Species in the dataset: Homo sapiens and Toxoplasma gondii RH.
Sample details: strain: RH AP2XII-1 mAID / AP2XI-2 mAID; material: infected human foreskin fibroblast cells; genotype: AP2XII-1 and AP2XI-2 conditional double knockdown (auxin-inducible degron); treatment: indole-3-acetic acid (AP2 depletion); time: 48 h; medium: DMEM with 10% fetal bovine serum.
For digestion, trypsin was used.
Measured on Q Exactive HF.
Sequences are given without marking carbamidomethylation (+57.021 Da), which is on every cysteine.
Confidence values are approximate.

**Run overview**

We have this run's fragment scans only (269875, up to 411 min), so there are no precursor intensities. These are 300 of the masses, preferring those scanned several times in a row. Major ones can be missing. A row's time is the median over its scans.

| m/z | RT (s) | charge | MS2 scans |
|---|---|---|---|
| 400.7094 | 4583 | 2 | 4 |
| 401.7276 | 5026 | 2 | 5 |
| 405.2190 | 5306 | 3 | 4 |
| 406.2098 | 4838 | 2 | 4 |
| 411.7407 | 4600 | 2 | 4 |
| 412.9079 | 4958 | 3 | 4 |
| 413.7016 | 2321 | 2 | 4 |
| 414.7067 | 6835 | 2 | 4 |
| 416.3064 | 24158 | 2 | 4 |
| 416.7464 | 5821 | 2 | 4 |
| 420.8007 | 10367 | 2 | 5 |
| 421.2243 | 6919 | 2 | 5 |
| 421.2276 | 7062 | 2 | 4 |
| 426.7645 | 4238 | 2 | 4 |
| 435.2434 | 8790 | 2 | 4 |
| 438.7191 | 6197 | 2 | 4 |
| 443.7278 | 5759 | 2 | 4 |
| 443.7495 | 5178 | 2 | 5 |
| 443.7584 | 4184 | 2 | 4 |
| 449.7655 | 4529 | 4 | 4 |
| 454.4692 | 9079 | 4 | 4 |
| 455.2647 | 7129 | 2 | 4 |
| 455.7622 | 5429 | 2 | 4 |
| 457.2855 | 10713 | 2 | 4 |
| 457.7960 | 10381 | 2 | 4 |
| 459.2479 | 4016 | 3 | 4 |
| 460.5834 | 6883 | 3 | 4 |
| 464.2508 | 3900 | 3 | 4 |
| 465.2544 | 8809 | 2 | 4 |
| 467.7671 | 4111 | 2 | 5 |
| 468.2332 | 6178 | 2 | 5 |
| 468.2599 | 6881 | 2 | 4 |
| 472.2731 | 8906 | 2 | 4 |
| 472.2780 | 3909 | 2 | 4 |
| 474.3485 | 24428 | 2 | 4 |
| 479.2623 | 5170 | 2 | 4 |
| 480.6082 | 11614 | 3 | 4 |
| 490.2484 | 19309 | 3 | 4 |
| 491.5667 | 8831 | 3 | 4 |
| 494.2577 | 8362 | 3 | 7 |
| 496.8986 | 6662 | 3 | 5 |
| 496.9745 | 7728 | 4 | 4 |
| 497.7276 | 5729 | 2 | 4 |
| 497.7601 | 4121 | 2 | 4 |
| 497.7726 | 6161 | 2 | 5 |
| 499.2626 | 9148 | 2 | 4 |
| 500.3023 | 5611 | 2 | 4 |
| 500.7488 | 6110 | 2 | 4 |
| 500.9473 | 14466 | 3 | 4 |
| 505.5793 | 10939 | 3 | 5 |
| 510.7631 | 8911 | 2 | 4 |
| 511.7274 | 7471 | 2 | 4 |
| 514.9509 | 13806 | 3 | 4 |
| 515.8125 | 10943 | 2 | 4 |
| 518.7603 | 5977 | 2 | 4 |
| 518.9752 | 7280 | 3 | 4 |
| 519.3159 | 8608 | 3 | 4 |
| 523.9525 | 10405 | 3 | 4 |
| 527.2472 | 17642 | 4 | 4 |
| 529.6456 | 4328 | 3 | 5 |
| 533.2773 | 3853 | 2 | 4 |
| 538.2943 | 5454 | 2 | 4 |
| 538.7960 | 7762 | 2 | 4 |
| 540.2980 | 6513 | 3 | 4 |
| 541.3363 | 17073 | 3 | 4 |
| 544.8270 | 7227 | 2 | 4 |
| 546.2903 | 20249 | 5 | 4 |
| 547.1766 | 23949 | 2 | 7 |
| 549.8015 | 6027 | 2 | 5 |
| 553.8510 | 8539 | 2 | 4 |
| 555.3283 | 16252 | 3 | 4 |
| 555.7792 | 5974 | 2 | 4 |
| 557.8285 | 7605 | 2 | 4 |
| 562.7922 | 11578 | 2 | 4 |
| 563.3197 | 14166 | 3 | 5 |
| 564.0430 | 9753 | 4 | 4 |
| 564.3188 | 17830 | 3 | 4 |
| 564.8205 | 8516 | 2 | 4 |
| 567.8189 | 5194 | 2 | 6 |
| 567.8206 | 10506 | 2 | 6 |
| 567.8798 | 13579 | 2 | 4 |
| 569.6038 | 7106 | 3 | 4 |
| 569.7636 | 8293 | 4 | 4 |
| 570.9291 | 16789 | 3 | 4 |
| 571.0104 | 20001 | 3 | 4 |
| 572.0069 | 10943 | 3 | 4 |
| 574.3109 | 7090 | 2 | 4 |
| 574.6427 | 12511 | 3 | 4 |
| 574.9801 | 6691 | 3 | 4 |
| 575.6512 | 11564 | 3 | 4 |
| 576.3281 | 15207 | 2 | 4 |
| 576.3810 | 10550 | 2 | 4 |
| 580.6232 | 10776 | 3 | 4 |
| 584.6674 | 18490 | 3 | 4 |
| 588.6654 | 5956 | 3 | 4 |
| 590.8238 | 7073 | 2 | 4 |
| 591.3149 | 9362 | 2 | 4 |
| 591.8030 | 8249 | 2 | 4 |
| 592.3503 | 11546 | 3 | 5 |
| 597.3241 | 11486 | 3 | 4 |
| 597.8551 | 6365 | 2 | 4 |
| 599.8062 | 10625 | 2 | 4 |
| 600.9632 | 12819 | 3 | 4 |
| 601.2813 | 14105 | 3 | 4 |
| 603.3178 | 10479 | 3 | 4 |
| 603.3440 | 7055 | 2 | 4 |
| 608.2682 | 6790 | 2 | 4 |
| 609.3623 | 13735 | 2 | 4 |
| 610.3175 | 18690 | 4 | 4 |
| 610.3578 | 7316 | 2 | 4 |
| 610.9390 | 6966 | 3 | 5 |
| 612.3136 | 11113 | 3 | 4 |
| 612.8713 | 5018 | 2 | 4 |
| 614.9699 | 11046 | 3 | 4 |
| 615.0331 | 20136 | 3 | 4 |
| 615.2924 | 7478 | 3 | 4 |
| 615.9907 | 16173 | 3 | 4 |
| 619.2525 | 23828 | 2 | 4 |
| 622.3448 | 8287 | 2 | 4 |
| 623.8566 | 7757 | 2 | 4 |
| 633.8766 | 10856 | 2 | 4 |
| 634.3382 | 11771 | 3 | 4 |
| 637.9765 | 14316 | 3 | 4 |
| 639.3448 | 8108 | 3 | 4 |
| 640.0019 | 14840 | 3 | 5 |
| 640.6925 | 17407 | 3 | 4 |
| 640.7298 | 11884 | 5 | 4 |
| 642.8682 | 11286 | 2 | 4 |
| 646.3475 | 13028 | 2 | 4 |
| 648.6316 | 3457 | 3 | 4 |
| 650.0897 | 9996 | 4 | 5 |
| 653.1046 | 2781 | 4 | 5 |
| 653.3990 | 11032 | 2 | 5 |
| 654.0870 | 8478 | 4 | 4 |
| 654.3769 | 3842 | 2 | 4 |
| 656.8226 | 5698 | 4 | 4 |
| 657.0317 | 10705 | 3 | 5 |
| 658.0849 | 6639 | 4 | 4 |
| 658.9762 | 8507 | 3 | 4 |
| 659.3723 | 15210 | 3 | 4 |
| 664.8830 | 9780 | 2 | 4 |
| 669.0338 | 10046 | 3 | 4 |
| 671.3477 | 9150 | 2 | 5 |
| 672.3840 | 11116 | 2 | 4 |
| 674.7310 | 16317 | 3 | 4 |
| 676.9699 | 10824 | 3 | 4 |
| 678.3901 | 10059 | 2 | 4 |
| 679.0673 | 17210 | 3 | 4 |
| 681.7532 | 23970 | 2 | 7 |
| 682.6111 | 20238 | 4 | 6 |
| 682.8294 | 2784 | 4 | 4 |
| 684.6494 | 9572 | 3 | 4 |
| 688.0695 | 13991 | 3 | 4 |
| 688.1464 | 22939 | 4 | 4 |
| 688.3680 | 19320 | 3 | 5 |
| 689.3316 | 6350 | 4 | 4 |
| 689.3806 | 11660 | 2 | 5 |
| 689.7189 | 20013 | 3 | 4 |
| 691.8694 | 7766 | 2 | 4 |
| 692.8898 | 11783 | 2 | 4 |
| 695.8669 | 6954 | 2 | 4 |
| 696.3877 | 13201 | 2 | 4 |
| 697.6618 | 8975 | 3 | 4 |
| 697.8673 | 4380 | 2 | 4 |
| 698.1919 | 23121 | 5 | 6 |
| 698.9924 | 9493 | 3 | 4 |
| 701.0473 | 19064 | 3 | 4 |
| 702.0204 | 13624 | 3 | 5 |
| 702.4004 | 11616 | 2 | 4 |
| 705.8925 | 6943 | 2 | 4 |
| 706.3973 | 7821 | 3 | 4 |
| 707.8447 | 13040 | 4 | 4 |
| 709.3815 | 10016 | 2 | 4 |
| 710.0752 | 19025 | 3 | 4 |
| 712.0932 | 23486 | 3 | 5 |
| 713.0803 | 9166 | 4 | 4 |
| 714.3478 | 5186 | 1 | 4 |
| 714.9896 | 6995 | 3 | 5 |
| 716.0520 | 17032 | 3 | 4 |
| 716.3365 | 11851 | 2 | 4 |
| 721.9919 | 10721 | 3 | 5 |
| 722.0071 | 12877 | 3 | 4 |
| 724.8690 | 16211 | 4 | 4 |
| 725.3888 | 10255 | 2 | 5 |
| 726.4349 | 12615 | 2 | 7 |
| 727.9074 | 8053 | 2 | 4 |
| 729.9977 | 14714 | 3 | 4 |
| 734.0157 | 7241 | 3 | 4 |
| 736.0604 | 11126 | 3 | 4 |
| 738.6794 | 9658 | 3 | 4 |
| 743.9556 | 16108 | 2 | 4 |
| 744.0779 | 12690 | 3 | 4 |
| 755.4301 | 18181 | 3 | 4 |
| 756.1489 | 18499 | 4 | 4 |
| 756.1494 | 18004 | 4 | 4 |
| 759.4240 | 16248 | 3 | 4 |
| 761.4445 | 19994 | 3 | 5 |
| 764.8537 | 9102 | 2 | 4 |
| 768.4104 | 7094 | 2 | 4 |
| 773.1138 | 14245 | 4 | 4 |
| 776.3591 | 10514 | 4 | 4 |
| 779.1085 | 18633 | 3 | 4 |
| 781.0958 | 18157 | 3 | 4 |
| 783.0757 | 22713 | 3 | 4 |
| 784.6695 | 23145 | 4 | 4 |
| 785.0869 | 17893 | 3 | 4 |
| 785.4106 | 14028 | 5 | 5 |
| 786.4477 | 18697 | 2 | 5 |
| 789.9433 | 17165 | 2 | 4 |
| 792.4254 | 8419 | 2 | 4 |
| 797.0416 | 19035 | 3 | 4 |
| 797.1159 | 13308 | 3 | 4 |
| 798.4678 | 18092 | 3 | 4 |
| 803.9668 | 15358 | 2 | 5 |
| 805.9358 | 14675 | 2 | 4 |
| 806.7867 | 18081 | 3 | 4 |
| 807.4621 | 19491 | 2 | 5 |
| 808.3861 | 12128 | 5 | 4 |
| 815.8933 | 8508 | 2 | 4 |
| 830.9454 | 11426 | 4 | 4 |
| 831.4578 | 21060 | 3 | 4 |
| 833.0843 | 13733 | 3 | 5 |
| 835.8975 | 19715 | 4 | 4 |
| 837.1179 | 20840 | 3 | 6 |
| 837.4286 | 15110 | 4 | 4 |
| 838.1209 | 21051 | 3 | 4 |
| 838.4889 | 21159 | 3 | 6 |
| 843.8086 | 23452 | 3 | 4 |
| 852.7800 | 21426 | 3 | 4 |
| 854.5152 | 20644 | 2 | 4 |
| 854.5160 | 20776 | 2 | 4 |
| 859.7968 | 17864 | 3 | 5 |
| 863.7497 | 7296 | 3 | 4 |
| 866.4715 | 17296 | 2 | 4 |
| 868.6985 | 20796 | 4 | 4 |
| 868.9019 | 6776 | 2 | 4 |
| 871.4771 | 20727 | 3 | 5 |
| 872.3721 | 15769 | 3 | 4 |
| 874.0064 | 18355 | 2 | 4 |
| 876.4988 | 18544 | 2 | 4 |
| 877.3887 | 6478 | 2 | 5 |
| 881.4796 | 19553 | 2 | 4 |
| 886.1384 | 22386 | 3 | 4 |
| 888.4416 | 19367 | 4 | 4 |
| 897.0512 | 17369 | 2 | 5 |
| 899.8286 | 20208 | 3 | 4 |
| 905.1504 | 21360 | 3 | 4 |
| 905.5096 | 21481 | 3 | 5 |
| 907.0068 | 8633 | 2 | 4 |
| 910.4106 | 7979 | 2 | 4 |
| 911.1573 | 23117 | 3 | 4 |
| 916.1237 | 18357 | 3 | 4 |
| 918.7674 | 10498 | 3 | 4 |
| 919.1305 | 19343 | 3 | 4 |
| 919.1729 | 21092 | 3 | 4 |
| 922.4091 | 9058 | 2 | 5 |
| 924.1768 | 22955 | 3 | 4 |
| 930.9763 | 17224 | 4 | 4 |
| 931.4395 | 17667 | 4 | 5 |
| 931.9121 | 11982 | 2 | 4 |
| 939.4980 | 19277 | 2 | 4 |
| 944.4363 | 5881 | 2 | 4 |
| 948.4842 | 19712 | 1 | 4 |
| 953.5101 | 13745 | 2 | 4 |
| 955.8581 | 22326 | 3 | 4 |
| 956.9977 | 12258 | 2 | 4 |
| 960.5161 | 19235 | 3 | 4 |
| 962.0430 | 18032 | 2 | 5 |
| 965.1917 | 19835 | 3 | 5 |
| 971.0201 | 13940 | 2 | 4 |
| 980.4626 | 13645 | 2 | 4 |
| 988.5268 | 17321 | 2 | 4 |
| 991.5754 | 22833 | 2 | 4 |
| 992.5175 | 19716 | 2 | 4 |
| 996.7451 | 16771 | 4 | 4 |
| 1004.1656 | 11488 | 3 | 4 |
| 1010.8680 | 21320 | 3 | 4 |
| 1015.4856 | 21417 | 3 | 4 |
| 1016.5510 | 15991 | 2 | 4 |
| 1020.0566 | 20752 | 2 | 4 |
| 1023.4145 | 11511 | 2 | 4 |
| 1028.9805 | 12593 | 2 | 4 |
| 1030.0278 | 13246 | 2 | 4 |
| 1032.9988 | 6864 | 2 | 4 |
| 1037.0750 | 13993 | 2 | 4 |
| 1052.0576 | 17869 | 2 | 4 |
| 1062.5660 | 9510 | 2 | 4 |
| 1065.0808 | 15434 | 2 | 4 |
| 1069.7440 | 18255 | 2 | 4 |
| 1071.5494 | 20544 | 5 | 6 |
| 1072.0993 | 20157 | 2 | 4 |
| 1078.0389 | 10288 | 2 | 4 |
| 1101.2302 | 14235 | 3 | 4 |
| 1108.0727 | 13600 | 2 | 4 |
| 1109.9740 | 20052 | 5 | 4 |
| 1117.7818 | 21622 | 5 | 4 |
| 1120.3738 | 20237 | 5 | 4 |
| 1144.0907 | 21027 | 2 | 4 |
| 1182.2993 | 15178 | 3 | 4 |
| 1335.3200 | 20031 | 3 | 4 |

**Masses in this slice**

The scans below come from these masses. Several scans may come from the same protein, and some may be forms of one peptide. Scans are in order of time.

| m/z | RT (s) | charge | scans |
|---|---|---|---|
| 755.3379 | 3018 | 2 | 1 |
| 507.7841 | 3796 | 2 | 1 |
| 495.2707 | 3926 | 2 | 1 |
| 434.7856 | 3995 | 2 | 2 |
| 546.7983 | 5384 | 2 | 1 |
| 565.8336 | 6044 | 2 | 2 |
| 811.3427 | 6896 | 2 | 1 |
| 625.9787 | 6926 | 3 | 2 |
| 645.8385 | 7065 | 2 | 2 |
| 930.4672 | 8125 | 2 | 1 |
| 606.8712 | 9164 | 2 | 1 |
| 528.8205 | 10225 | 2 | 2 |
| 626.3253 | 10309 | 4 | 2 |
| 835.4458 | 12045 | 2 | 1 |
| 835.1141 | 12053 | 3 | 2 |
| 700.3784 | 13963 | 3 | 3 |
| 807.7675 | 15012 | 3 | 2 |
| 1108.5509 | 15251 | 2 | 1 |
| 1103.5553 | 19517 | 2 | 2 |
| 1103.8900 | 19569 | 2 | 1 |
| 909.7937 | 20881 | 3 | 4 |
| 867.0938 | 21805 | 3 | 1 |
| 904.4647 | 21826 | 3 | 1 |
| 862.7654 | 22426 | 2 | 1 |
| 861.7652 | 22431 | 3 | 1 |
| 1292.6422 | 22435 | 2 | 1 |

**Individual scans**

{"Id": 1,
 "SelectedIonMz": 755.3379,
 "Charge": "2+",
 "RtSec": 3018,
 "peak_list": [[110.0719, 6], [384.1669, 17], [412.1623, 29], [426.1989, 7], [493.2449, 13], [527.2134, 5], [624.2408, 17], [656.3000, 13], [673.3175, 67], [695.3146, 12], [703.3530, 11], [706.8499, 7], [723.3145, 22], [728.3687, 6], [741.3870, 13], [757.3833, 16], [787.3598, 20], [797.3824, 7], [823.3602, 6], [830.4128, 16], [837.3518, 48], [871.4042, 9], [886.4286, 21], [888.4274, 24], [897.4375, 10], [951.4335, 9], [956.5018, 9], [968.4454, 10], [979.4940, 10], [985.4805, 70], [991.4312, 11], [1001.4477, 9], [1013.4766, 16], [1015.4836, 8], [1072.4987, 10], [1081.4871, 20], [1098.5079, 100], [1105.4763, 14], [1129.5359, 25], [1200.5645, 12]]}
Ranking:
* [Gln->pyro-Glu]-QYHPDVNPGNEEK	99%
Source protein: DnaJ domain-containing protein (BN1205_044750, V4ZD10, Toxoplasma gondii)
Fragment assignments: imm(H) (110.07); a3 (384.17); b3 (412.16); internal-PDVN (426.20); internal-PGNEE (527.21); b5 (624.24); y6-17 (656.30); y6 (673.32); a6 (695.31); b6 (723.31); y7 (787.36); b7 (837.35); y8 (886.43); b9 (991.43); y9 (1001.45); y10-17 (1081.49); y10 (1098.51); b10 (1105.48)
Probably co-isolated: TFNSSSSNGLAAGSPGQNQQTGR, charge 3, m/z 756.02; its peaks: y6 (703.35); y8 (888.43); y9 (985.48); y11 (1129.54)

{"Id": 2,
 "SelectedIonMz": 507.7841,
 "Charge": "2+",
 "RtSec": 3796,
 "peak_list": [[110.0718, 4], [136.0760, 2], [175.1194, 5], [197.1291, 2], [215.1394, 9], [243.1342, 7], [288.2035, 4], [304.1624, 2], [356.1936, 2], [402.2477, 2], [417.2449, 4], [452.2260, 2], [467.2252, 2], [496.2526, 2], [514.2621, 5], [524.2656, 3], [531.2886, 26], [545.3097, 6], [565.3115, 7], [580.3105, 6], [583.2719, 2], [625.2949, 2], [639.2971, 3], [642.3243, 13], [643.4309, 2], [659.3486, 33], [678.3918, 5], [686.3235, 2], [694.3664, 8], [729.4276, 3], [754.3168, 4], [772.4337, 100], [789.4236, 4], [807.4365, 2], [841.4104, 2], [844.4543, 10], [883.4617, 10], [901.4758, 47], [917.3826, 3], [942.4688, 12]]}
Ranking:
* LELQNIER	99%
Source protein: Myosin heavy chain, putative (BN1205_076490, B6KB46, Toxoplasma gondii)
Fragment assignments: y1 (175.12); a2 (215.14); b2 (243.13); y2 (304.16); internal-LQN (356.19); y3 (417.24); y4-17 (514.26); y4 (531.29); b5-18 (580.31); y5-17 (642.32); y5 (659.35); y6 (772.43); y7-18 (883.46); y7 (901.48)

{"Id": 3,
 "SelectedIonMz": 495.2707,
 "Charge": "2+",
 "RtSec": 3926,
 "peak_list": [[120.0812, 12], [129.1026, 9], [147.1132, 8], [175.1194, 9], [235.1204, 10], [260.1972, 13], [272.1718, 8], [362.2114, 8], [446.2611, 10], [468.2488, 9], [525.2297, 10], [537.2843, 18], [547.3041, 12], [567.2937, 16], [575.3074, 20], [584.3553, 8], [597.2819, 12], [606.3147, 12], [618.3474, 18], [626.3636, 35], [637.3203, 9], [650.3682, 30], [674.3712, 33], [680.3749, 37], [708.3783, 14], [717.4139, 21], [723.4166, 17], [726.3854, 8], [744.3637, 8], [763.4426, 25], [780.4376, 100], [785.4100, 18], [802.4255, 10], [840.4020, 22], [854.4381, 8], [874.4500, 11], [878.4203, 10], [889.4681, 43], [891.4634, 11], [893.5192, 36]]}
Ranking:
* [Gln->pyro-Glu]-QLKDEFVK	90%
Source protein: DnaJ domain-containing protein (BN1205_044750, V4ZD10, Toxoplasma gondii)
Fragment assignments: imm(F) (120.08); y1-18 (129.10); y1 (147.11); b4 (468.25); b5 (597.28); y5 (637.32); b6 (744.36)

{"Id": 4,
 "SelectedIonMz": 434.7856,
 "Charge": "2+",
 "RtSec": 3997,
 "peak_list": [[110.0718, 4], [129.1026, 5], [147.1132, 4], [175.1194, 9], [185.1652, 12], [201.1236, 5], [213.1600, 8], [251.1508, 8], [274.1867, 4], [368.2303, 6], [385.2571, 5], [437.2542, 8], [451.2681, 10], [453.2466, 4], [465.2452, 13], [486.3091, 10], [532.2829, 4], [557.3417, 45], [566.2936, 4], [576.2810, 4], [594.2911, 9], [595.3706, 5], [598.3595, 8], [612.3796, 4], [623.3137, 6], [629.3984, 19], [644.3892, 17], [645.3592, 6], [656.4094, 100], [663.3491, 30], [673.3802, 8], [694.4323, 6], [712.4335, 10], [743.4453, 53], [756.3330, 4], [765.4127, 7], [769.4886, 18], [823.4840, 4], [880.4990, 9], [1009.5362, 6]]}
Ranking:
* VLVATPLR	99%
Source protein: Erythrocyte-binding protein, putative (BN1205_101450, B9PJC9, Toxoplasma gondii)
Fragment assignments: y1 (175.12); a2 (185.17); b2 (213.16); y3-17 (368.23); y3 (385.26); y4 (486.31); y5 (557.34); y6 (656.41); y7 (769.49)

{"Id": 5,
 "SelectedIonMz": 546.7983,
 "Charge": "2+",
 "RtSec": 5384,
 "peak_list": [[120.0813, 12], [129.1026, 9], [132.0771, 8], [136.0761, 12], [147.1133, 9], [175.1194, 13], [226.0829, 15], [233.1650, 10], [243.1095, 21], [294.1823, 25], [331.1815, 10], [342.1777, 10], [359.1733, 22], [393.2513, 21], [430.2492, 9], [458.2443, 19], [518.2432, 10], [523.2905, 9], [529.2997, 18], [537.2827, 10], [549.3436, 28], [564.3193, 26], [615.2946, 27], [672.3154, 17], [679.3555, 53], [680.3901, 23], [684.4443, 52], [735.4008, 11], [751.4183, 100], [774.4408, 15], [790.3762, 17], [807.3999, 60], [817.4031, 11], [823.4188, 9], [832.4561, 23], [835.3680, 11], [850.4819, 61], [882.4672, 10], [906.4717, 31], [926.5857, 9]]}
Ranking:
* NQVAMGVVFK	99%
Source protein: DnaJ domain-containing protein (BN1205_044750, V4ZD10, Toxoplasma gondii)
Fragment assignments: imm(F) (120.08); y1-18 (129.10); y1 (147.11); b2-17 (226.08); b2 (243.11); y2 (294.18); b3 (342.18); internal-VAMG (359.17); y3 (393.25); y5 (549.34); y6 (680.39); y7 (751.42); y8 (850.48)

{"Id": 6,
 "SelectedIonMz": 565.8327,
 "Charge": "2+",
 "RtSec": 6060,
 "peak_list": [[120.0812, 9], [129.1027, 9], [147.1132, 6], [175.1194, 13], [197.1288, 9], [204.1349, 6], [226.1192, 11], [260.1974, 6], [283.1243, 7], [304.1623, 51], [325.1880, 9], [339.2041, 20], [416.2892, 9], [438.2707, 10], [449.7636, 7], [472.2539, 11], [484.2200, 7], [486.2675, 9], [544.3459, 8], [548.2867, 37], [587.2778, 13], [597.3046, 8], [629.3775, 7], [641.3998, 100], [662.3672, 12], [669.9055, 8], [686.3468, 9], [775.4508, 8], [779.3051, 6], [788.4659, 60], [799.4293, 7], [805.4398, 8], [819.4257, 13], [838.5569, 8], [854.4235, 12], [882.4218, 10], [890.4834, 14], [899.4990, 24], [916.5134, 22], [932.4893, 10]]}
Ranking:
* LTQFPQLVGK	99%
Source protein: DnaJ domain-containing protein (BN1205_044750, V4ZD10, Toxoplasma gondii)
Fragment assignments: imm(F) (120.08); y1-18 (129.10); y1 (147.11); b2-18 (197.13); y2 (204.13); internal-PQ (226.12); b3-18 (325.19); internal-PQL (339.20); y4 (416.29); internal-PQLV (438.27); b4-18 (472.25); y5 (544.35); y6 (641.40); y7 (788.47); y8-17 (899.50)

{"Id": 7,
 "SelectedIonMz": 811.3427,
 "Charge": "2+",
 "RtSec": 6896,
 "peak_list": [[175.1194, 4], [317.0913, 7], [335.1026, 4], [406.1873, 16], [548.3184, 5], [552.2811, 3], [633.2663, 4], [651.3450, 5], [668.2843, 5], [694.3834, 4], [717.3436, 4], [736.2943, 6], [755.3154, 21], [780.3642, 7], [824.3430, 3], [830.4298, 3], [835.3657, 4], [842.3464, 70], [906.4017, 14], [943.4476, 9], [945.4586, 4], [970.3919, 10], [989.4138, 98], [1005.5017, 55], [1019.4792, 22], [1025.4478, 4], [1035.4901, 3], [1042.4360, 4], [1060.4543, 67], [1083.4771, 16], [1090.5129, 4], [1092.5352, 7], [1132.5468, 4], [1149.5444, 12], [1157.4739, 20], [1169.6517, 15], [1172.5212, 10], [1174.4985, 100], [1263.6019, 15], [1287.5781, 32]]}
Ranking:
* SSCLNAFSSFDACR	99%
Source protein: Myosin heavy chain, putative (BN1205_076490, B6KB46, Toxoplasma gondii)
Fragment assignments: y1 (175.12); b3-18 (317.09); b3 (335.10); y3 (406.19); b6 (633.27); y5 (668.28); y6 (755.32); y7-18 (824.34); y7 (842.35); y8 (989.41); y9-18 (1042.44); y9 (1060.45); y10-17 (1157.47); y10 (1174.50); y11 (1287.58)

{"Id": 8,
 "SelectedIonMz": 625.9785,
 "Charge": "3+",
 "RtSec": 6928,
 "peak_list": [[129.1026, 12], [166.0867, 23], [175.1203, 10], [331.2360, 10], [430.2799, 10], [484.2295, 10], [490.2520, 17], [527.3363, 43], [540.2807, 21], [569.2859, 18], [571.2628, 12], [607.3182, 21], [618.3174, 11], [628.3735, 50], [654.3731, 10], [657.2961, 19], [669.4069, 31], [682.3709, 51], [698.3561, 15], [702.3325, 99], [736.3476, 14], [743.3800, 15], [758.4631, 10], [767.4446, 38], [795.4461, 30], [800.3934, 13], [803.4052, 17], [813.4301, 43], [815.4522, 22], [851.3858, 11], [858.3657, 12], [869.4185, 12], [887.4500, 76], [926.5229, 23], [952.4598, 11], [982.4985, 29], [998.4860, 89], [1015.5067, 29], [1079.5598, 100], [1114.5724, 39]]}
Ranking:
* VM[Oxidation]WTDLVQGKPDVEDK	90%
Source protein: Myosin heavy chain, putative (BN1205_076490, B6KB46, Toxoplasma gondii)
Fragment assignments: y1-18 (129.10); y4 (490.25); b6-64 (698.36); y6 (702.33); b13^2+ (743.38); y8 (887.45); b9-64 (982.50); y9-17 (998.49); y9 (1015.51); y10 (1114.57)

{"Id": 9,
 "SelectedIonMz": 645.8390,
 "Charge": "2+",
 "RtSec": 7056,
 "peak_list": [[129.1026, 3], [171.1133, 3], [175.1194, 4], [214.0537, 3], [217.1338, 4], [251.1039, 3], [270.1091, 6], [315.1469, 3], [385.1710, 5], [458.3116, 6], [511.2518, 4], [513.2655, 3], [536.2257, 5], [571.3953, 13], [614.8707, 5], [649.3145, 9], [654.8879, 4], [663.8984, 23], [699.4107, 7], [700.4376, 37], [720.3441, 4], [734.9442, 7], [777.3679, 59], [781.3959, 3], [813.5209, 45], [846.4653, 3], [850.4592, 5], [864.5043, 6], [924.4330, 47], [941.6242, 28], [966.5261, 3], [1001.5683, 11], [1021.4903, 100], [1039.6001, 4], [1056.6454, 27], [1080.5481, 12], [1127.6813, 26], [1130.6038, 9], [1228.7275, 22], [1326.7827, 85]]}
Ranking:
* GIVPFGAINCSR	99%
Source protein: DnaJ domain-containing protein (BN1205_044750, V4ZD10, Toxoplasma gondii)
Fragment assignments: b2 (171.11); y1 (175.12); y9^2+ (511.25); y4 (536.23); y5 (649.31); y6 (720.34); y7 (777.37); y8 (924.43); y9 (1021.49)
Probably co-isolated: TM[Oxidation]DTAAPTADKLEIAIVR, charge 3, m/z 644.68; its peaks: y4 (458.31); y5 (571.40); y6 (700.44); y7 (813.52); y9 (1056.65); y10 (1127.68); y11 (1228.73)

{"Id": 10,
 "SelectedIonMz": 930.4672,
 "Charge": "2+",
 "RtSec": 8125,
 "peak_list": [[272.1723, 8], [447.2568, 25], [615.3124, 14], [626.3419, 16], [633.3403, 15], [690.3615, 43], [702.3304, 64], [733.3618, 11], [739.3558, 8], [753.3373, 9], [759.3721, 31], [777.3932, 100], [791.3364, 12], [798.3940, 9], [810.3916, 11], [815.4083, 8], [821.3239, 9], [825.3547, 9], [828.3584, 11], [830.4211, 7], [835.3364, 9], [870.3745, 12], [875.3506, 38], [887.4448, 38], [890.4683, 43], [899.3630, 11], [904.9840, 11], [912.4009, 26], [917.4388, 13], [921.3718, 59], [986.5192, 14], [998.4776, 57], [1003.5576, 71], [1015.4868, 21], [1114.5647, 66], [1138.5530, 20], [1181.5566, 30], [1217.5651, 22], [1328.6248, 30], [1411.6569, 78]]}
Compared with scan 8, this peptide measures about 15.99 Da lighter. The peaks in common include scan 8's y6, y8, y9 and y10.
Ranking:
* VMWTDLVQGKPDVEDK	90%
Source protein: Myosin heavy chain, putative (BN1205_076490, B6KB46, Toxoplasma gondii)
Fragment assignments: y6 (702.33); y14^2+ (815.41); y7 (830.42); y8 (887.44); y9-17 (998.48); y9 (1015.49); y10 (1114.56)

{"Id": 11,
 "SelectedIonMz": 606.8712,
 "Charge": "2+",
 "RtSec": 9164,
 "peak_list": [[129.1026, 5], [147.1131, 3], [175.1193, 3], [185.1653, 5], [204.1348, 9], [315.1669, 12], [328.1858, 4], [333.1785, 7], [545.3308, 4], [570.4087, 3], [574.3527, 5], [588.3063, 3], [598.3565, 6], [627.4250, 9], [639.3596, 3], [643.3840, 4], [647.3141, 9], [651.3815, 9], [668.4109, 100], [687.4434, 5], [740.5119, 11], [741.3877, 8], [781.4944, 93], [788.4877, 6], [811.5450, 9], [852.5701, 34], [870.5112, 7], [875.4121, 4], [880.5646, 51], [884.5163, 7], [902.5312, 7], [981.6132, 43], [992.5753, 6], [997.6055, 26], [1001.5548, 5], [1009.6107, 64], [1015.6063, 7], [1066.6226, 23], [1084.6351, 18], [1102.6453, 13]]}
Ranking:
* RAVLLDLVEGK	99%
Source protein: Myosin heavy chain, putative (BN1205_076490, B6KB46, Toxoplasma gondii)
Fragment assignments: y1-18 (129.10); y1 (147.11); y2 (204.13); y3-18 (315.17); internal-DLV (328.19); y3 (333.18); y5 (545.33); p-17^2+ (598.36); b6-17 (651.38); b6 (668.41); b7 (781.49); a8 (852.57); b8 (880.56); a9 (981.61); b9-17 (992.58); b9 (1009.61); b10 (1066.62)

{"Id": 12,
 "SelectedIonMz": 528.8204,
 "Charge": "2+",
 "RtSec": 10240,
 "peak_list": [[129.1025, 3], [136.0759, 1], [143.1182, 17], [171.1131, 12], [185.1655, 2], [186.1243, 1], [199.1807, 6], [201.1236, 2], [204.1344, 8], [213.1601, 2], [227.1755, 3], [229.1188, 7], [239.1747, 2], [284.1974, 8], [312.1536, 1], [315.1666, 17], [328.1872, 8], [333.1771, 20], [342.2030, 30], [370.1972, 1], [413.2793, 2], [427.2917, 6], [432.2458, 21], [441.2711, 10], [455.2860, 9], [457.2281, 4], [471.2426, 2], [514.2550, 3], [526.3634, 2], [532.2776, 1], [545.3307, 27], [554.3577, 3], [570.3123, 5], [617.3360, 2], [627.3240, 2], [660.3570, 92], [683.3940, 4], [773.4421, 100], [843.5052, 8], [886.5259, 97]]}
Compared with scan 11, the neutral mass is about 156.10 Da lighter. The peaks in common include that scan's y2, y3 and y5.
Ranking:
* AVLLDLVEGK	99%
Source protein: Myosin heavy chain, putative (BN1205_076490, B6KB46, Toxoplasma gondii)
Fragment assignments: y1-18 (129.10); a2 (143.12); b2 (171.11); internal-VL-28 (185.17); y2-18 (186.12); internal-LL-28 (199.18); internal-LD-28 (201.12); y2 (204.13); internal-VL (213.16); internal-LL (227.18); internal-LD (229.12); b3 (284.20); y3-18 (315.17); internal-DLV (328.19); y3 (333.18); internal-LLD (342.20); y4 (432.25); internal-VLLD (441.27); internal-LLDL (455.29); internal-DLVE (457.23); y5 (545.33); y6 (660.36); y7 (773.44); y8 (886.53)

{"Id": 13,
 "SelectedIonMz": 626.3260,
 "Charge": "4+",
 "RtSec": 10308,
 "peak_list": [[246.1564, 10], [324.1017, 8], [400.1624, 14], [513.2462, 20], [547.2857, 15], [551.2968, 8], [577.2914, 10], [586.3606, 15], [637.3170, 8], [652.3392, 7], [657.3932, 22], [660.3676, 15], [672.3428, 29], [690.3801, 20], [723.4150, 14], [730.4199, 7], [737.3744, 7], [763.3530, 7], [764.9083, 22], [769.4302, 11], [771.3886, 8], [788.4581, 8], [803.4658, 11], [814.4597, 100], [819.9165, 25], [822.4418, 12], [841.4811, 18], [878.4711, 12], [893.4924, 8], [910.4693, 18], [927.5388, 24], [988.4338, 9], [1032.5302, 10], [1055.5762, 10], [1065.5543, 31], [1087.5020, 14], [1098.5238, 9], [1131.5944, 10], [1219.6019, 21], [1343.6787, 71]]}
Ranking:
* VMWTDLVQGKPDVEDKLSVDAR at M+1	90%
Source protein: Myosin heavy chain, putative (BN1205_076490, B6KB46, Toxoplasma gondii)
Fragment assignments: y2 (246.16); y5 (547.29); b17^3+ (652.34); y6 (660.37); y12^2+ (672.34); y14^2+ (764.91); y7 (788.46); y15-18^2+ (819.92); y16^2+ (878.47); y9 (1032.53); y10 (1131.59); y12 (1343.68)

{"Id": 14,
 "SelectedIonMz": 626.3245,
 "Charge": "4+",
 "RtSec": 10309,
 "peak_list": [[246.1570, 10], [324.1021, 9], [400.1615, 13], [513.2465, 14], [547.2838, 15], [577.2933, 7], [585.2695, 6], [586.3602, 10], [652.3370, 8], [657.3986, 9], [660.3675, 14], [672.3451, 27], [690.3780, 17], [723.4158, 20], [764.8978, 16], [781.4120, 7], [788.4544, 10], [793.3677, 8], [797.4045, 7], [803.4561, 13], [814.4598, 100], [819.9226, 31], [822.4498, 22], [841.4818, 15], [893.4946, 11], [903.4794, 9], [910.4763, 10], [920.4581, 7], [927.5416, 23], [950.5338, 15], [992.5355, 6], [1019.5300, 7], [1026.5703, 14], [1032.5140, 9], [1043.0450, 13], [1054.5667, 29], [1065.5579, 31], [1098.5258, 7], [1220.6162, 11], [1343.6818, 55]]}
Ranking:
* VMWTDLVQGKPDVEDKLSVDAR at M+1	90%
Source protein: Myosin heavy chain, putative (BN1205_076490, B6KB46, Toxoplasma gondii)
Fragment assignments: y2 (246.16); y5 (547.28); b17^3+ (652.34); y6 (660.37); y12^2+ (672.35); y14^2+ (764.90); y7 (788.45); y15-18^2+ (819.92); y8 (903.48); y18^2+ (992.54); y19^2+ (1043.05); y12 (1343.68)

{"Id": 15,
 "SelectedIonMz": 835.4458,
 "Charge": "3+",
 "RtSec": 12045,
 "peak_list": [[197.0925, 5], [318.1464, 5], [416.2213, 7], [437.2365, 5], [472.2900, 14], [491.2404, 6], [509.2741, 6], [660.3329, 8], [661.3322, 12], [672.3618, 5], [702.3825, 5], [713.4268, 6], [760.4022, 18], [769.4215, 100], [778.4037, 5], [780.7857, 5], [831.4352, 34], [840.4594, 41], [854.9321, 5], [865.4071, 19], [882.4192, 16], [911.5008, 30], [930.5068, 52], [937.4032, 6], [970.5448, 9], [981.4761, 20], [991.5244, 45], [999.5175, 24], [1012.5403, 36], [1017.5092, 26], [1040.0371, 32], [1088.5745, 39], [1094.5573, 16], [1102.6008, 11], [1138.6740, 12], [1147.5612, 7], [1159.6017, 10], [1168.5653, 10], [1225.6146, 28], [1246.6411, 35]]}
Ranking:
* [Carbamyl]-TALPPPPSANVAVSFTAAPAEPLSR	30%
Source protein: Myosin heavy chain, putative (BN1205_076490, B6KB46, Toxoplasma gondii), if the peptide is right
Fragment assignments: y4 (472.29); y6 (672.36); y7 (769.42); y8 (840.46); y9 (911.50); y20^2+ (991.52); y10 (1012.54); y21^2+ (1040.04); b11 (1088.57); b12 (1159.60); y12 (1246.64)

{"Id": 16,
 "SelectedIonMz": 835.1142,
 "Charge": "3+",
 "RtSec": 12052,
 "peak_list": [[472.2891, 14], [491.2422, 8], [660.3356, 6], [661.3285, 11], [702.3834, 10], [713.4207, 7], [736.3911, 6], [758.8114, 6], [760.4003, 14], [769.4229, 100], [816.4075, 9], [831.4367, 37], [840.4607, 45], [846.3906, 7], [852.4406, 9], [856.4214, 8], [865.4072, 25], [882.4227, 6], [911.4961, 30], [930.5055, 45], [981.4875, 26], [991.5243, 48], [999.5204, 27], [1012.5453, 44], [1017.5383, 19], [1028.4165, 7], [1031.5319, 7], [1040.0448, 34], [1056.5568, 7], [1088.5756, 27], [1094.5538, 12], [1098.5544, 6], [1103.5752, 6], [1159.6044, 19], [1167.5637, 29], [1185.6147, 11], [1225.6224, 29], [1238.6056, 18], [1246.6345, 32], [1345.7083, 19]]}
Ranking:
* [Acetyl]-TALPPPPSANVAVSFTAAPAEPLSR	90%
Source protein: Myosin heavy chain, putative (BN1205_076490, B6KB46, Toxoplasma gondii)
Fragment assignments: y4 (472.29); y7 (769.42); y8 (840.46); y9 (911.50); y20^2+ (991.52); y10 (1012.55); y21-17^2+ (1031.53); y21^2+ (1040.04); y22^2+ (1088.58); y11 (1159.60); y12 (1246.63); y13 (1345.71)

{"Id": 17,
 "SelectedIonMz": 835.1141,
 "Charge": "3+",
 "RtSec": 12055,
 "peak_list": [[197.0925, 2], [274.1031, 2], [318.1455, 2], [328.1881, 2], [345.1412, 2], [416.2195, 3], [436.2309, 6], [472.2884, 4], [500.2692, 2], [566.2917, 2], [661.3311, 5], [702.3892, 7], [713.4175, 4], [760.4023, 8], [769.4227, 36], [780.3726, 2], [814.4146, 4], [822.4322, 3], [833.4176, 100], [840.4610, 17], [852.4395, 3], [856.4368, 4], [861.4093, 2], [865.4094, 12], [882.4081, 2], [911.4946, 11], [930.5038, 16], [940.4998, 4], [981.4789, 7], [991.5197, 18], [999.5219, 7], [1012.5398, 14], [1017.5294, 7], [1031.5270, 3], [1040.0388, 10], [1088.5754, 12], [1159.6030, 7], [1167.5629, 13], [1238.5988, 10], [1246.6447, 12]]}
Same precursor as scan 16 and at about the same time. Shared peaks include that scan's y8, y9, y10, y11, y12, y20^2+, y21^2+ and y22^2+.
Ranking:
* [Acetyl]-TALPPPPSANVAVSFTAAPAEPLSR	90%
Source protein: Myosin heavy chain, putative (BN1205_076490, B6KB46, Toxoplasma gondii)
Fragment assignments: b2-18 (197.09); b3 (328.19); y4 (472.29); internal-PPSANV (566.29); y7 (769.42); y8 (840.46); y9 (911.49); y20^2+ (991.52); y10 (1012.54); y21-17^2+ (1031.53); y21^2+ (1040.04); y22^2+ (1088.58); y11 (1159.60); y12 (1246.64)

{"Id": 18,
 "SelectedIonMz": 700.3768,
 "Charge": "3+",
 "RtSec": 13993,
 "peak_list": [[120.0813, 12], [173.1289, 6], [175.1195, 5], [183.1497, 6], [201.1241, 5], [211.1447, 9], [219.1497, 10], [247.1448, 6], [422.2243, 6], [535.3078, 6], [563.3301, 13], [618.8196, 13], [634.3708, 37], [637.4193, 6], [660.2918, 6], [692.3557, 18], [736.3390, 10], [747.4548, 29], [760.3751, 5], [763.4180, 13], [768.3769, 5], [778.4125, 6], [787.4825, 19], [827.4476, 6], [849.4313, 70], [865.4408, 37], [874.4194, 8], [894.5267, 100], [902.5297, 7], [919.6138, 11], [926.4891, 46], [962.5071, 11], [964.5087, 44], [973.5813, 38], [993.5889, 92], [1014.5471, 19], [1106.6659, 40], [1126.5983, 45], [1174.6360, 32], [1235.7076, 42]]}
Ranking:
* VFSLSSDQEIVFLAYRPK	99%
Source protein: DnaJ domain-containing protein (BN1205_044750, V4ZD10, Toxoplasma gondii)
Fragment assignments: imm(F) (120.08); internal-SL-28 (173.13); internal-SL (201.12); a2 (219.15); b2 (247.14); y4 (563.33); y5 (634.37); b7 (736.34); y6 (747.45); y7 (894.53); y8 (993.59); y9 (1106.67); y10 (1235.71)

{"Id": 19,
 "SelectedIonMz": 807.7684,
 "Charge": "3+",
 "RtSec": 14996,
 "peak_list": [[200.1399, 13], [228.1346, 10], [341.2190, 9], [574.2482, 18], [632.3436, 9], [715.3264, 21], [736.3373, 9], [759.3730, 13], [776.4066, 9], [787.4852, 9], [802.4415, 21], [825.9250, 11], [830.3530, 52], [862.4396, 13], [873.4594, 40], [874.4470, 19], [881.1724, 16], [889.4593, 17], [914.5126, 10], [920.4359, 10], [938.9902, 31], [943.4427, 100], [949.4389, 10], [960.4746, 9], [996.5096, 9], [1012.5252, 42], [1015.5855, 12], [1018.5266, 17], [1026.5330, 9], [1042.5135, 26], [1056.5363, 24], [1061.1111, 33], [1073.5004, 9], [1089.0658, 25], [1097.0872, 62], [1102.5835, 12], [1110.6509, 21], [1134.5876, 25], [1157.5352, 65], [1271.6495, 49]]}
Ranking:
* NIGLFNLLQHHNFAGLSVNNAK	90%
Source protein: Myosin heavy chain, putative (BN1205_076490, B6KB46, Toxoplasma gondii)
Fragment assignments: a2 (200.14); b2 (228.13); internal-NLL (341.22); y6 (632.34); y8 (802.44); y16-17^2+ (873.46); b17^2+ (938.99); y18^2+ (1012.53); y20-17^2+ (1089.07); b20^2+ (1102.58); y11 (1134.59); y12 (1271.65)

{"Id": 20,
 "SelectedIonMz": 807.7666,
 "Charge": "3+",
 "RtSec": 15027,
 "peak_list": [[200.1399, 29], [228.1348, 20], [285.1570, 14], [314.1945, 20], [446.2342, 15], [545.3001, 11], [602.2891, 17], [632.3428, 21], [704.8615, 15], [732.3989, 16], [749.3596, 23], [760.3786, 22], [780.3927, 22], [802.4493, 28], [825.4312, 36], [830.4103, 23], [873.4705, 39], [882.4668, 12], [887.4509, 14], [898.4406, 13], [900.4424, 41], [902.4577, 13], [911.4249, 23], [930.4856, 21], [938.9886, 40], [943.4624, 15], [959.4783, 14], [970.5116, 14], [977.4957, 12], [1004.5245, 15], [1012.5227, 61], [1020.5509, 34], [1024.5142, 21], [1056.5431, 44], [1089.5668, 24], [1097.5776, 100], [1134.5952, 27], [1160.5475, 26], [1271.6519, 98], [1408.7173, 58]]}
Same precursor as scan 19. Shared peaks include that scan's b2, b17^2+, y6, y8, y11, y12 and y18^2+.
Ranking:
* NIGLFNLLQHHNFAGLSVNNAK	99%
Source protein: Myosin heavy chain, putative (BN1205_076490, B6KB46, Toxoplasma gondii)
Fragment assignments: a2 (200.14); b2 (228.13); b3 (285.16); y4 (446.23); b5 (545.30); y6 (632.34); y13^2+ (704.86); y14-17^2+ (760.38); y8 (802.45); y15^2+ (825.43); b15-17^2+ (830.41); y9 (873.47); b17-17^2+ (930.49); b17^2+ (938.99); y18^2+ (1012.52); y10 (1020.55); y20^2+ (1097.58); y11 (1134.60); y12 (1271.65); y13 (1408.72)

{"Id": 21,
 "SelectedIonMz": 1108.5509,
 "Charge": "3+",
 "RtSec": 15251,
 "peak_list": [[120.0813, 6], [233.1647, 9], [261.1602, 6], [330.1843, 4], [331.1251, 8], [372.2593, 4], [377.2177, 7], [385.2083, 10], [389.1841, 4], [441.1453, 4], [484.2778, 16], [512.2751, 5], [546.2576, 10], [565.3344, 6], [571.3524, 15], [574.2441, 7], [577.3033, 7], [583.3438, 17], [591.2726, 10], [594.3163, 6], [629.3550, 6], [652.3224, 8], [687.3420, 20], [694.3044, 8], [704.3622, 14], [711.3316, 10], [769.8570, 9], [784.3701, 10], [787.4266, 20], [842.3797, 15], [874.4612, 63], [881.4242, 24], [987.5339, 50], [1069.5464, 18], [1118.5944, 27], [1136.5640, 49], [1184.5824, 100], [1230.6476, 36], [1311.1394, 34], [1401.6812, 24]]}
Ranking:
* FLSENLPSTVVVLTDDSM[Oxidation]EGWISTDAQKPK	90%
Source protein: DnaJ domain-containing protein (BN1205_044750, V4ZD10, Toxoplasma gondii)
Fragment assignments: imm(F) (120.08); a2 (233.16); b2 (261.16); b3-18 (330.18); internal-SEN (331.13); y3 (372.26); y7-18^2+ (385.21); internal-PSTVV (484.28); y5 (571.35); b5-17 (574.24); internal-PSTVVV (583.34); b5 (591.27); b6-17 (687.34); b6 (704.36); y7 (787.43); y8 (874.46); y9 (987.53); y11 (1230.65)

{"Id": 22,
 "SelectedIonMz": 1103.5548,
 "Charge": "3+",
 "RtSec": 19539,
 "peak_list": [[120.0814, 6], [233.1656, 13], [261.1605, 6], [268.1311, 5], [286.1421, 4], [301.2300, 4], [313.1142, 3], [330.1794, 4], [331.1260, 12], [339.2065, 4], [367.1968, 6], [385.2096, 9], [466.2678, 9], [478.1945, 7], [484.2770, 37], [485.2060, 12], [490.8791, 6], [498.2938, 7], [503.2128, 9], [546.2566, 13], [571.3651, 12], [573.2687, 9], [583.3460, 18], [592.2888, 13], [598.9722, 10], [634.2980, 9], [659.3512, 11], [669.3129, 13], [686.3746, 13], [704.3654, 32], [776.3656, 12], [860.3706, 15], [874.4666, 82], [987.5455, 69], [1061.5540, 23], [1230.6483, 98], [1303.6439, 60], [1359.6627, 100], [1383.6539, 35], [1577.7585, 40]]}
Ranking:
* FLSENLPSTVVVLTDDSMEGWISTDAQKPK at M+1	90%
Source protein: DnaJ domain-containing protein (BN1205_044750, V4ZD10, Toxoplasma gondii)
Fragment assignments: imm(F) (120.08); a2 (233.17); b2 (261.16); internal-PST-18 (268.13); internal-PST (286.14); internal-SEN-18 (313.11); b3-18 (330.18); internal-SEN (331.13); y7-18^2+ (385.21); internal-PSTVV (484.28); y5 (571.37); b5-18 (573.27); internal-PSTVVV (583.35); y6 (686.37); b6 (704.37); y8 (874.47); y9 (987.55); y11 (1230.65); y14 (1577.76)

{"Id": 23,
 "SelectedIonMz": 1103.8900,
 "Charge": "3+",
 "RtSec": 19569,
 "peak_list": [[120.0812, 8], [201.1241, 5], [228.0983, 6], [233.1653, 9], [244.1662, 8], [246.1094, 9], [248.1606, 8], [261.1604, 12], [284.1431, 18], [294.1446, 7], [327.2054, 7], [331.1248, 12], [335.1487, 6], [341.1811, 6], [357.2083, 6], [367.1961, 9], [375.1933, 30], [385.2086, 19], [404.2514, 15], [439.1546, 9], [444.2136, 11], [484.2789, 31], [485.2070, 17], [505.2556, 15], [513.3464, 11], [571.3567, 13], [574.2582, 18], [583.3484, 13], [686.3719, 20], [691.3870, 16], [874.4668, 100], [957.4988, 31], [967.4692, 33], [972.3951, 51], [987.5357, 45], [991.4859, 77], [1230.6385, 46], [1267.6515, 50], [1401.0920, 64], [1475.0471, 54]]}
Ranking:
* FLSENLPSTVVVLTDDSMEGWISTDAQKPK at M+2	55%
Source protein: DnaJ domain-containing protein (BN1205_044750, V4ZD10, Toxoplasma gondii), if the peptide is right
Fragment assignments: imm(F) (120.08); a2 (233.17); y2 (244.17); b2 (261.16); internal-SEN (331.12); y7-18^2+ (385.21); internal-PSTVV (484.28); y5 (571.36); b5-17 (574.26); internal-PSTVVV (583.35); y6 (686.37); y8 (874.47); y9 (987.54); y11 (1230.64)

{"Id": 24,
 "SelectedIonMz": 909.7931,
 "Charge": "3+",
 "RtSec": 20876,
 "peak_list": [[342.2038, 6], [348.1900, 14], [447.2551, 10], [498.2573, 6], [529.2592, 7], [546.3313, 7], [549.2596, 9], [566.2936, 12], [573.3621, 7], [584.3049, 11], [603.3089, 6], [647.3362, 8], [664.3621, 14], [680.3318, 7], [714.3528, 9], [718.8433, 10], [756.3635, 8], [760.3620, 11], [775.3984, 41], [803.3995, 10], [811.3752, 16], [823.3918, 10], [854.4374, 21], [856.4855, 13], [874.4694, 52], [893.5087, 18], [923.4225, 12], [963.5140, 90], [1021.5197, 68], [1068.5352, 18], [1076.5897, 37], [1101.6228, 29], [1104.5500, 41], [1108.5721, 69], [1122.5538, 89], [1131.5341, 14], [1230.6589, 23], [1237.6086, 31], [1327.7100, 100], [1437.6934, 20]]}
Ranking:
* KYEVM[Oxidation]SGPLTPASLESFVNDVVSGGK	90%
Source protein: DnaJ domain-containing protein (BN1205_044750, V4ZD10, Toxoplasma gondii)
Fragment assignments: y4 (348.19); y5 (447.26); internal-PASLE (498.26); y6 (546.33); b13-18^2+ (680.33); y8 (775.40); y16^2+ (803.40); b7 (811.38); y9 (874.47); b9 (1021.52); y22^2+ (1104.55); y11 (1108.57); b10 (1122.55); y12 (1237.61)

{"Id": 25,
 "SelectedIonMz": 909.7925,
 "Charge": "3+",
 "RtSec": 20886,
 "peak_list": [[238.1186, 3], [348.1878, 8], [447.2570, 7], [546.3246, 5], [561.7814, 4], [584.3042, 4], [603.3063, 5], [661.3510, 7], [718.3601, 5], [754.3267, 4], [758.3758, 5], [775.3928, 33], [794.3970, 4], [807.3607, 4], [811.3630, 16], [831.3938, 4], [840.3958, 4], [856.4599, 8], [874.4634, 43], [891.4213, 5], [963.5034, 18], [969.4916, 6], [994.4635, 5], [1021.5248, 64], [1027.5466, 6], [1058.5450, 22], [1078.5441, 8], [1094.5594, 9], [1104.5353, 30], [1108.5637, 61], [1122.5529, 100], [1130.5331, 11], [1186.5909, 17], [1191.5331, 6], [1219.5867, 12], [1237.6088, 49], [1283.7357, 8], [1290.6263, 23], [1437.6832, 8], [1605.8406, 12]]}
Same precursor as scan 24 and at about the same time. Recurring here: that scan's y4, y5, y6, y8, y9, y11, y12 and y22^2+.
Ranking:
* KYEVM[Oxidation]SGPLTPASLESFVNDVVSGGK	99%
Source protein: DnaJ domain-containing protein (BN1205_044750, V4ZD10, Toxoplasma gondii)
Fragment assignments: y4 (348.19); y5 (447.26); y6 (546.32); b10^2+ (561.78); y7 (661.35); y8-17 (758.38); y8 (775.39); y16-18^2+ (794.40); b7 (811.36); y9-18 (856.46); y9 (874.46); y10 (1021.52); b10-64 (1058.55); a10 (1094.56); y22^2+ (1104.54); y11 (1108.56); b10 (1122.55); b11 (1219.59); y12 (1237.61); b12 (1290.63)

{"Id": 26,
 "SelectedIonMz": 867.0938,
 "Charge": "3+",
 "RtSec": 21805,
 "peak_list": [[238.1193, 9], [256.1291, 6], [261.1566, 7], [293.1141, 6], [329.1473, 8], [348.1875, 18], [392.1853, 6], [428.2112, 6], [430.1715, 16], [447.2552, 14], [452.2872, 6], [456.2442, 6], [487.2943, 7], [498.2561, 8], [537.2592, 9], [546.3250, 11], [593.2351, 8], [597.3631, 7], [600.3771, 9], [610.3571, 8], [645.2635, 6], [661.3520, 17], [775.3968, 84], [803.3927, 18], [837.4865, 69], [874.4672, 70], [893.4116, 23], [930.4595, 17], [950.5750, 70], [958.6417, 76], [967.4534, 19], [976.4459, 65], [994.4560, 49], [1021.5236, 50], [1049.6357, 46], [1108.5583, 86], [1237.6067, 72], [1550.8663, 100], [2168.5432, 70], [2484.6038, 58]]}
Compared with scan 25, the neutral mass is about 128.10 Da lighter. The peaks in common include scan 25's y5, y6, y7, y8, y9, y10, y11 and y12. Shifted by that mass: that scan's b10 to 994.46 (b9 here).
Ranking:
* YEVM[Oxidation]SGPLTPASLESFVNDVVSGGK	99%
Source protein: DnaJ domain-containing protein (BN1205_044750, V4ZD10, Toxoplasma gondii)
Fragment assignments: internal-PAS-18 (238.12); internal-PAS (256.13); y3 (261.16); b2 (293.11); internal-VND (329.15); y4 (348.19); b3 (392.19); internal-VNDV (428.21); y5 (447.26); internal-PASLE (498.26); y6 (546.33); y7 (661.35); y8 (775.40); y9 (874.47); b8 (893.41); b9-64 (930.46); b9-18 (976.45); b9 (994.46); y10 (1021.52); y11 (1108.56); y12 (1237.61)

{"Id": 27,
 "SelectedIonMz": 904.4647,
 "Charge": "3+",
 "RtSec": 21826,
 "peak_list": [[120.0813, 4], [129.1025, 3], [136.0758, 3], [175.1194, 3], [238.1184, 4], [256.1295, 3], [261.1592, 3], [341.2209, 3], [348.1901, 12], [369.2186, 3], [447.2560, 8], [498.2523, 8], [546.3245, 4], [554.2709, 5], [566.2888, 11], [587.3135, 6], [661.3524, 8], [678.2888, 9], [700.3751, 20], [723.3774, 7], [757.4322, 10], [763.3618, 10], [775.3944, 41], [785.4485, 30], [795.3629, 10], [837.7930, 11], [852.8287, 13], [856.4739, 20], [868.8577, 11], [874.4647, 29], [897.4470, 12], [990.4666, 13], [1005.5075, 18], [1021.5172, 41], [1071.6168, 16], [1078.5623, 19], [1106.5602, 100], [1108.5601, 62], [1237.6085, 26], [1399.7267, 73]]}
Compared with scan 25, this peptide measures about 15.98 Da lighter. Recurring here: scan 25's y4, y5, y6, y7, y8, y9, y11 and y12. Shifted by that mass: that scan's b7 to 795.36, b10 to 1106.56.
Ranking:
* KYEVMSGPLTPASLESFVNDVVSGGK	99%
Source protein: DnaJ domain-containing protein (BN1205_044750, V4ZD10, Toxoplasma gondii)
Fragment assignments: imm(F) (120.08); y1-18 (129.10); imm(Y) (136.08); internal-PAS-18 (238.12); internal-PAS (256.13); y3 (261.16); y4 (348.19); y5 (447.26); internal-PASLE (498.25); y6 (546.32); y7 (661.35); y8 (775.39); b7 (795.36); y9 (874.46); b9 (1005.51); a10 (1078.56); b10 (1106.56); y11 (1108.56); y12 (1237.61)

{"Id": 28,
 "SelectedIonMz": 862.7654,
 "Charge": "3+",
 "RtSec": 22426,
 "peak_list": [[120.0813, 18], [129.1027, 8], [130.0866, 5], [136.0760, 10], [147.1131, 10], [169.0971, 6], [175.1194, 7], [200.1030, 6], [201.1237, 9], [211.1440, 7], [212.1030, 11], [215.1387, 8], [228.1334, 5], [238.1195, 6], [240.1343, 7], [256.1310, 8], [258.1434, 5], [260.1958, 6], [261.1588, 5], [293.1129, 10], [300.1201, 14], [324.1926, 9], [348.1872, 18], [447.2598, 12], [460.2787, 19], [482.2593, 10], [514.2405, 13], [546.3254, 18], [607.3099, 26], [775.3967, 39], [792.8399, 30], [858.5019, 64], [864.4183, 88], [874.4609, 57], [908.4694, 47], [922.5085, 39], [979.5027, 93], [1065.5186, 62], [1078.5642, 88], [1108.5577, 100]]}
Ranking:
* YEVMSGPLTPASLESFVNDVVSGGK at M+3	90%
Source protein: DnaJ domain-containing protein (BN1205_044750, V4ZD10, Toxoplasma gondii)
Fragment assignments: imm(F) (120.08); y1-18 (129.10); y1-17 (130.09); imm(Y) (136.08); y1 (147.11); internal-PAS-18 (238.12); internal-PAS (256.13); y3 (261.16); b2 (293.11); y4 (348.19); y5 (447.26); y6 (546.33); y8 (775.40); y9 (874.46); y11 (1108.56)

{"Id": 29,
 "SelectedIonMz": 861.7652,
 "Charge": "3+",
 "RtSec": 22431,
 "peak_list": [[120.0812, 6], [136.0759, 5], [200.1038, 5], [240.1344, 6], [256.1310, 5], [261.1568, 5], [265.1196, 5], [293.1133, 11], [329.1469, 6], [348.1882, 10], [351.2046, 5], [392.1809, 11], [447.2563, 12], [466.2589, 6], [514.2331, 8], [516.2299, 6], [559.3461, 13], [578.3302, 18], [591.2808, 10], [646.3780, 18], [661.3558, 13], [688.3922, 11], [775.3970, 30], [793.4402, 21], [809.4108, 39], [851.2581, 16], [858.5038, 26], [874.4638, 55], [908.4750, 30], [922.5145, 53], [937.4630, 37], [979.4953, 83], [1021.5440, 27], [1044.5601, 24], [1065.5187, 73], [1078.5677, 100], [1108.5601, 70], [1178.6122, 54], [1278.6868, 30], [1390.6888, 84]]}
Compared with scan 26, this peptide measures about 15.99 Da lighter. Shared peaks include that scan's y3, y4, y5, y7, y8, y9, y10 and y11.
Ranking:
* YEVMSGPLTPASLESFVNDVVSGGK	90%
Source protein: DnaJ domain-containing protein (BN1205_044750, V4ZD10, Toxoplasma gondii)
Fragment assignments: imm(F) (120.08); imm(Y) (136.08); internal-PAS (256.13); y3 (261.16); a2 (265.12); b2 (293.11); internal-VND (329.15); y4 (348.19); b3 (392.18); y5 (447.26); y7 (661.36); y8 (775.40); y9 (874.46); y10 (1021.54); y11 (1108.56)

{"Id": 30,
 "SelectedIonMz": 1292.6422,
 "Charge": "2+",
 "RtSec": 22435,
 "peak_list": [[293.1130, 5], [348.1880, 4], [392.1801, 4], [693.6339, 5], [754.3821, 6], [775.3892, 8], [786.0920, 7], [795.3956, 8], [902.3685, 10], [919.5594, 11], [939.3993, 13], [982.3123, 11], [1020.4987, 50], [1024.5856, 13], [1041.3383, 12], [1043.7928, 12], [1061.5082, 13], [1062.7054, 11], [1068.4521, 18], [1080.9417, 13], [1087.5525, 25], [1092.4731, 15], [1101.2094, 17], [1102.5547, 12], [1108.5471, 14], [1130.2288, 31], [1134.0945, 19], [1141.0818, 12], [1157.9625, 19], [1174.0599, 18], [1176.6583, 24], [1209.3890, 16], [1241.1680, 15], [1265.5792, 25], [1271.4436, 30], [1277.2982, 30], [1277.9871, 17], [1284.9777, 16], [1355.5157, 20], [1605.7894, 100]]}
Ranking:
* YEVMSGPLTPASLESFVNDVVSGGK at M+1	90%
Source protein: DnaJ domain-containing protein (BN1205_044750, V4ZD10, Toxoplasma gondii)
Fragment assignments: b2 (293.11); y4 (348.19); b3 (392.18); y8 (775.39); y22-18^2+ (1087.55); y11 (1108.55); y16 (1605.79)

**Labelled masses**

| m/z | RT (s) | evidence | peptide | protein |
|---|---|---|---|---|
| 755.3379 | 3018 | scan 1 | [Gln->pyro-Glu]-QYHPDVNPGNEEK | DnaJ domain-containing protein (V4ZD10) |
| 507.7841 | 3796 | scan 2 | LELQNIER | Myosin heavy chain, putative (B6KB46) |
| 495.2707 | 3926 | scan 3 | [Gln->pyro-Glu]-QLKDEFVK | DnaJ domain-containing protein (V4ZD10) |
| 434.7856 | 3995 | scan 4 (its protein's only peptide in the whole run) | VLVATPLR | Erythrocyte-binding protein, putative (B9PJC9) (rests on one peptide) |
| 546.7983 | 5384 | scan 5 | NQVAMGVVFK | DnaJ domain-containing protein (V4ZD10) |
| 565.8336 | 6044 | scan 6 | LTQFPQLVGK | DnaJ domain-containing protein (V4ZD10) |
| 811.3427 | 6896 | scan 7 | SSCLNAFSSFDACR | Myosin heavy chain, putative (B6KB46) |
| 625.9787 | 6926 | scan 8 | VM[Oxidation]WTDLVQGKPDVEDK | Myosin heavy chain, putative (B6KB46) |
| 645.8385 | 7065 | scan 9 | GIVPFGAINCSR | DnaJ domain-containing protein (V4ZD10) |
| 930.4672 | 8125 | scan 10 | VMWTDLVQGKPDVEDK | Myosin heavy chain, putative (B6KB46) |
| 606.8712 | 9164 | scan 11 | RAVLLDLVEGK | Myosin heavy chain, putative (B6KB46) |
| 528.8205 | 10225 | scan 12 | AVLLDLVEGK | Myosin heavy chain, putative (B6KB46) |
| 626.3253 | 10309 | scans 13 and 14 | VMWTDLVQGKPDVEDKLSVDAR at M+1 | Myosin heavy chain, putative (B6KB46) |
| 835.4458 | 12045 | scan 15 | [Carbamyl]-TALPPPPSANVAVSFTAAPAEPLSR (only a guess) | Myosin heavy chain, putative (B6KB46), if the peptide is right |
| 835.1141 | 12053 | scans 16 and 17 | [Acetyl]-TALPPPPSANVAVSFTAAPAEPLSR | Myosin heavy chain, putative (B6KB46) |
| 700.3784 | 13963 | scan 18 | VFSLSSDQEIVFLAYRPK | DnaJ domain-containing protein (V4ZD10) |
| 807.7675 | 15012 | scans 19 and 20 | NIGLFNLLQHHNFAGLSVNNAK | Myosin heavy chain, putative (B6KB46) |
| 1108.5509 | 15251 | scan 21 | FLSENLPSTVVVLTDDSM[Oxidation]EGWISTDAQKPK | DnaJ domain-containing protein (V4ZD10) |
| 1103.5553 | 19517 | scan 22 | FLSENLPSTVVVLTDDSMEGWISTDAQKPK at M+1 | DnaJ domain-containing protein (V4ZD10) |
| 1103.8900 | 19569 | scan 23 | FLSENLPSTVVVLTDDSMEGWISTDAQKPK at M+2 (uncertain) | DnaJ domain-containing protein (V4ZD10), if the peptide is right |
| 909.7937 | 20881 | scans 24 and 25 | KYEVM[Oxidation]SGPLTPASLESFVNDVVSGGK | DnaJ domain-containing protein (V4ZD10) |
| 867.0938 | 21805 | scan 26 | YEVM[Oxidation]SGPLTPASLESFVNDVVSGGK | DnaJ domain-containing protein (V4ZD10) |
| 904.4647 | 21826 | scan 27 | KYEVMSGPLTPASLESFVNDVVSGGK | DnaJ domain-containing protein (V4ZD10) |
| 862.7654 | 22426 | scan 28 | YEVMSGPLTPASLESFVNDVVSGGK at M+3 | DnaJ domain-containing protein (V4ZD10) |
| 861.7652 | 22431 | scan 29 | YEVMSGPLTPASLESFVNDVVSGGK | DnaJ domain-containing protein (V4ZD10) |
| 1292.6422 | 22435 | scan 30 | YEVMSGPLTPASLESFVNDVVSGGK at M+1 | DnaJ domain-containing protein (V4ZD10) |

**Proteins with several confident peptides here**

- Scans 1, 3, 5, 6, 9, 18, 21, 22, 24, 25, 26, 27, 28, 29 and 30: 9 peptides of DnaJ domain-containing protein (BN1205_044750, V4ZD10, Toxoplasma gondii). These scans cover residues 150-162, 307-314, 321-332, 374-403, 426-435, 588-605, 608-633 and 639-648 of its 659 residues. Scan 23 may belong here too.
- Scans 2, 7, 8, 10, 11, 12, 13, 14, 16, 17, 19 and 20: 8 peptides of Myosin heavy chain, putative (BN1205_076490, B6KB46, Toxoplasma gondii). These scans cover residues 2-26, 36-43, 59-80, 87-108, 153-166 and 198-208 of its 208 residues. Scan 15 may belong here too.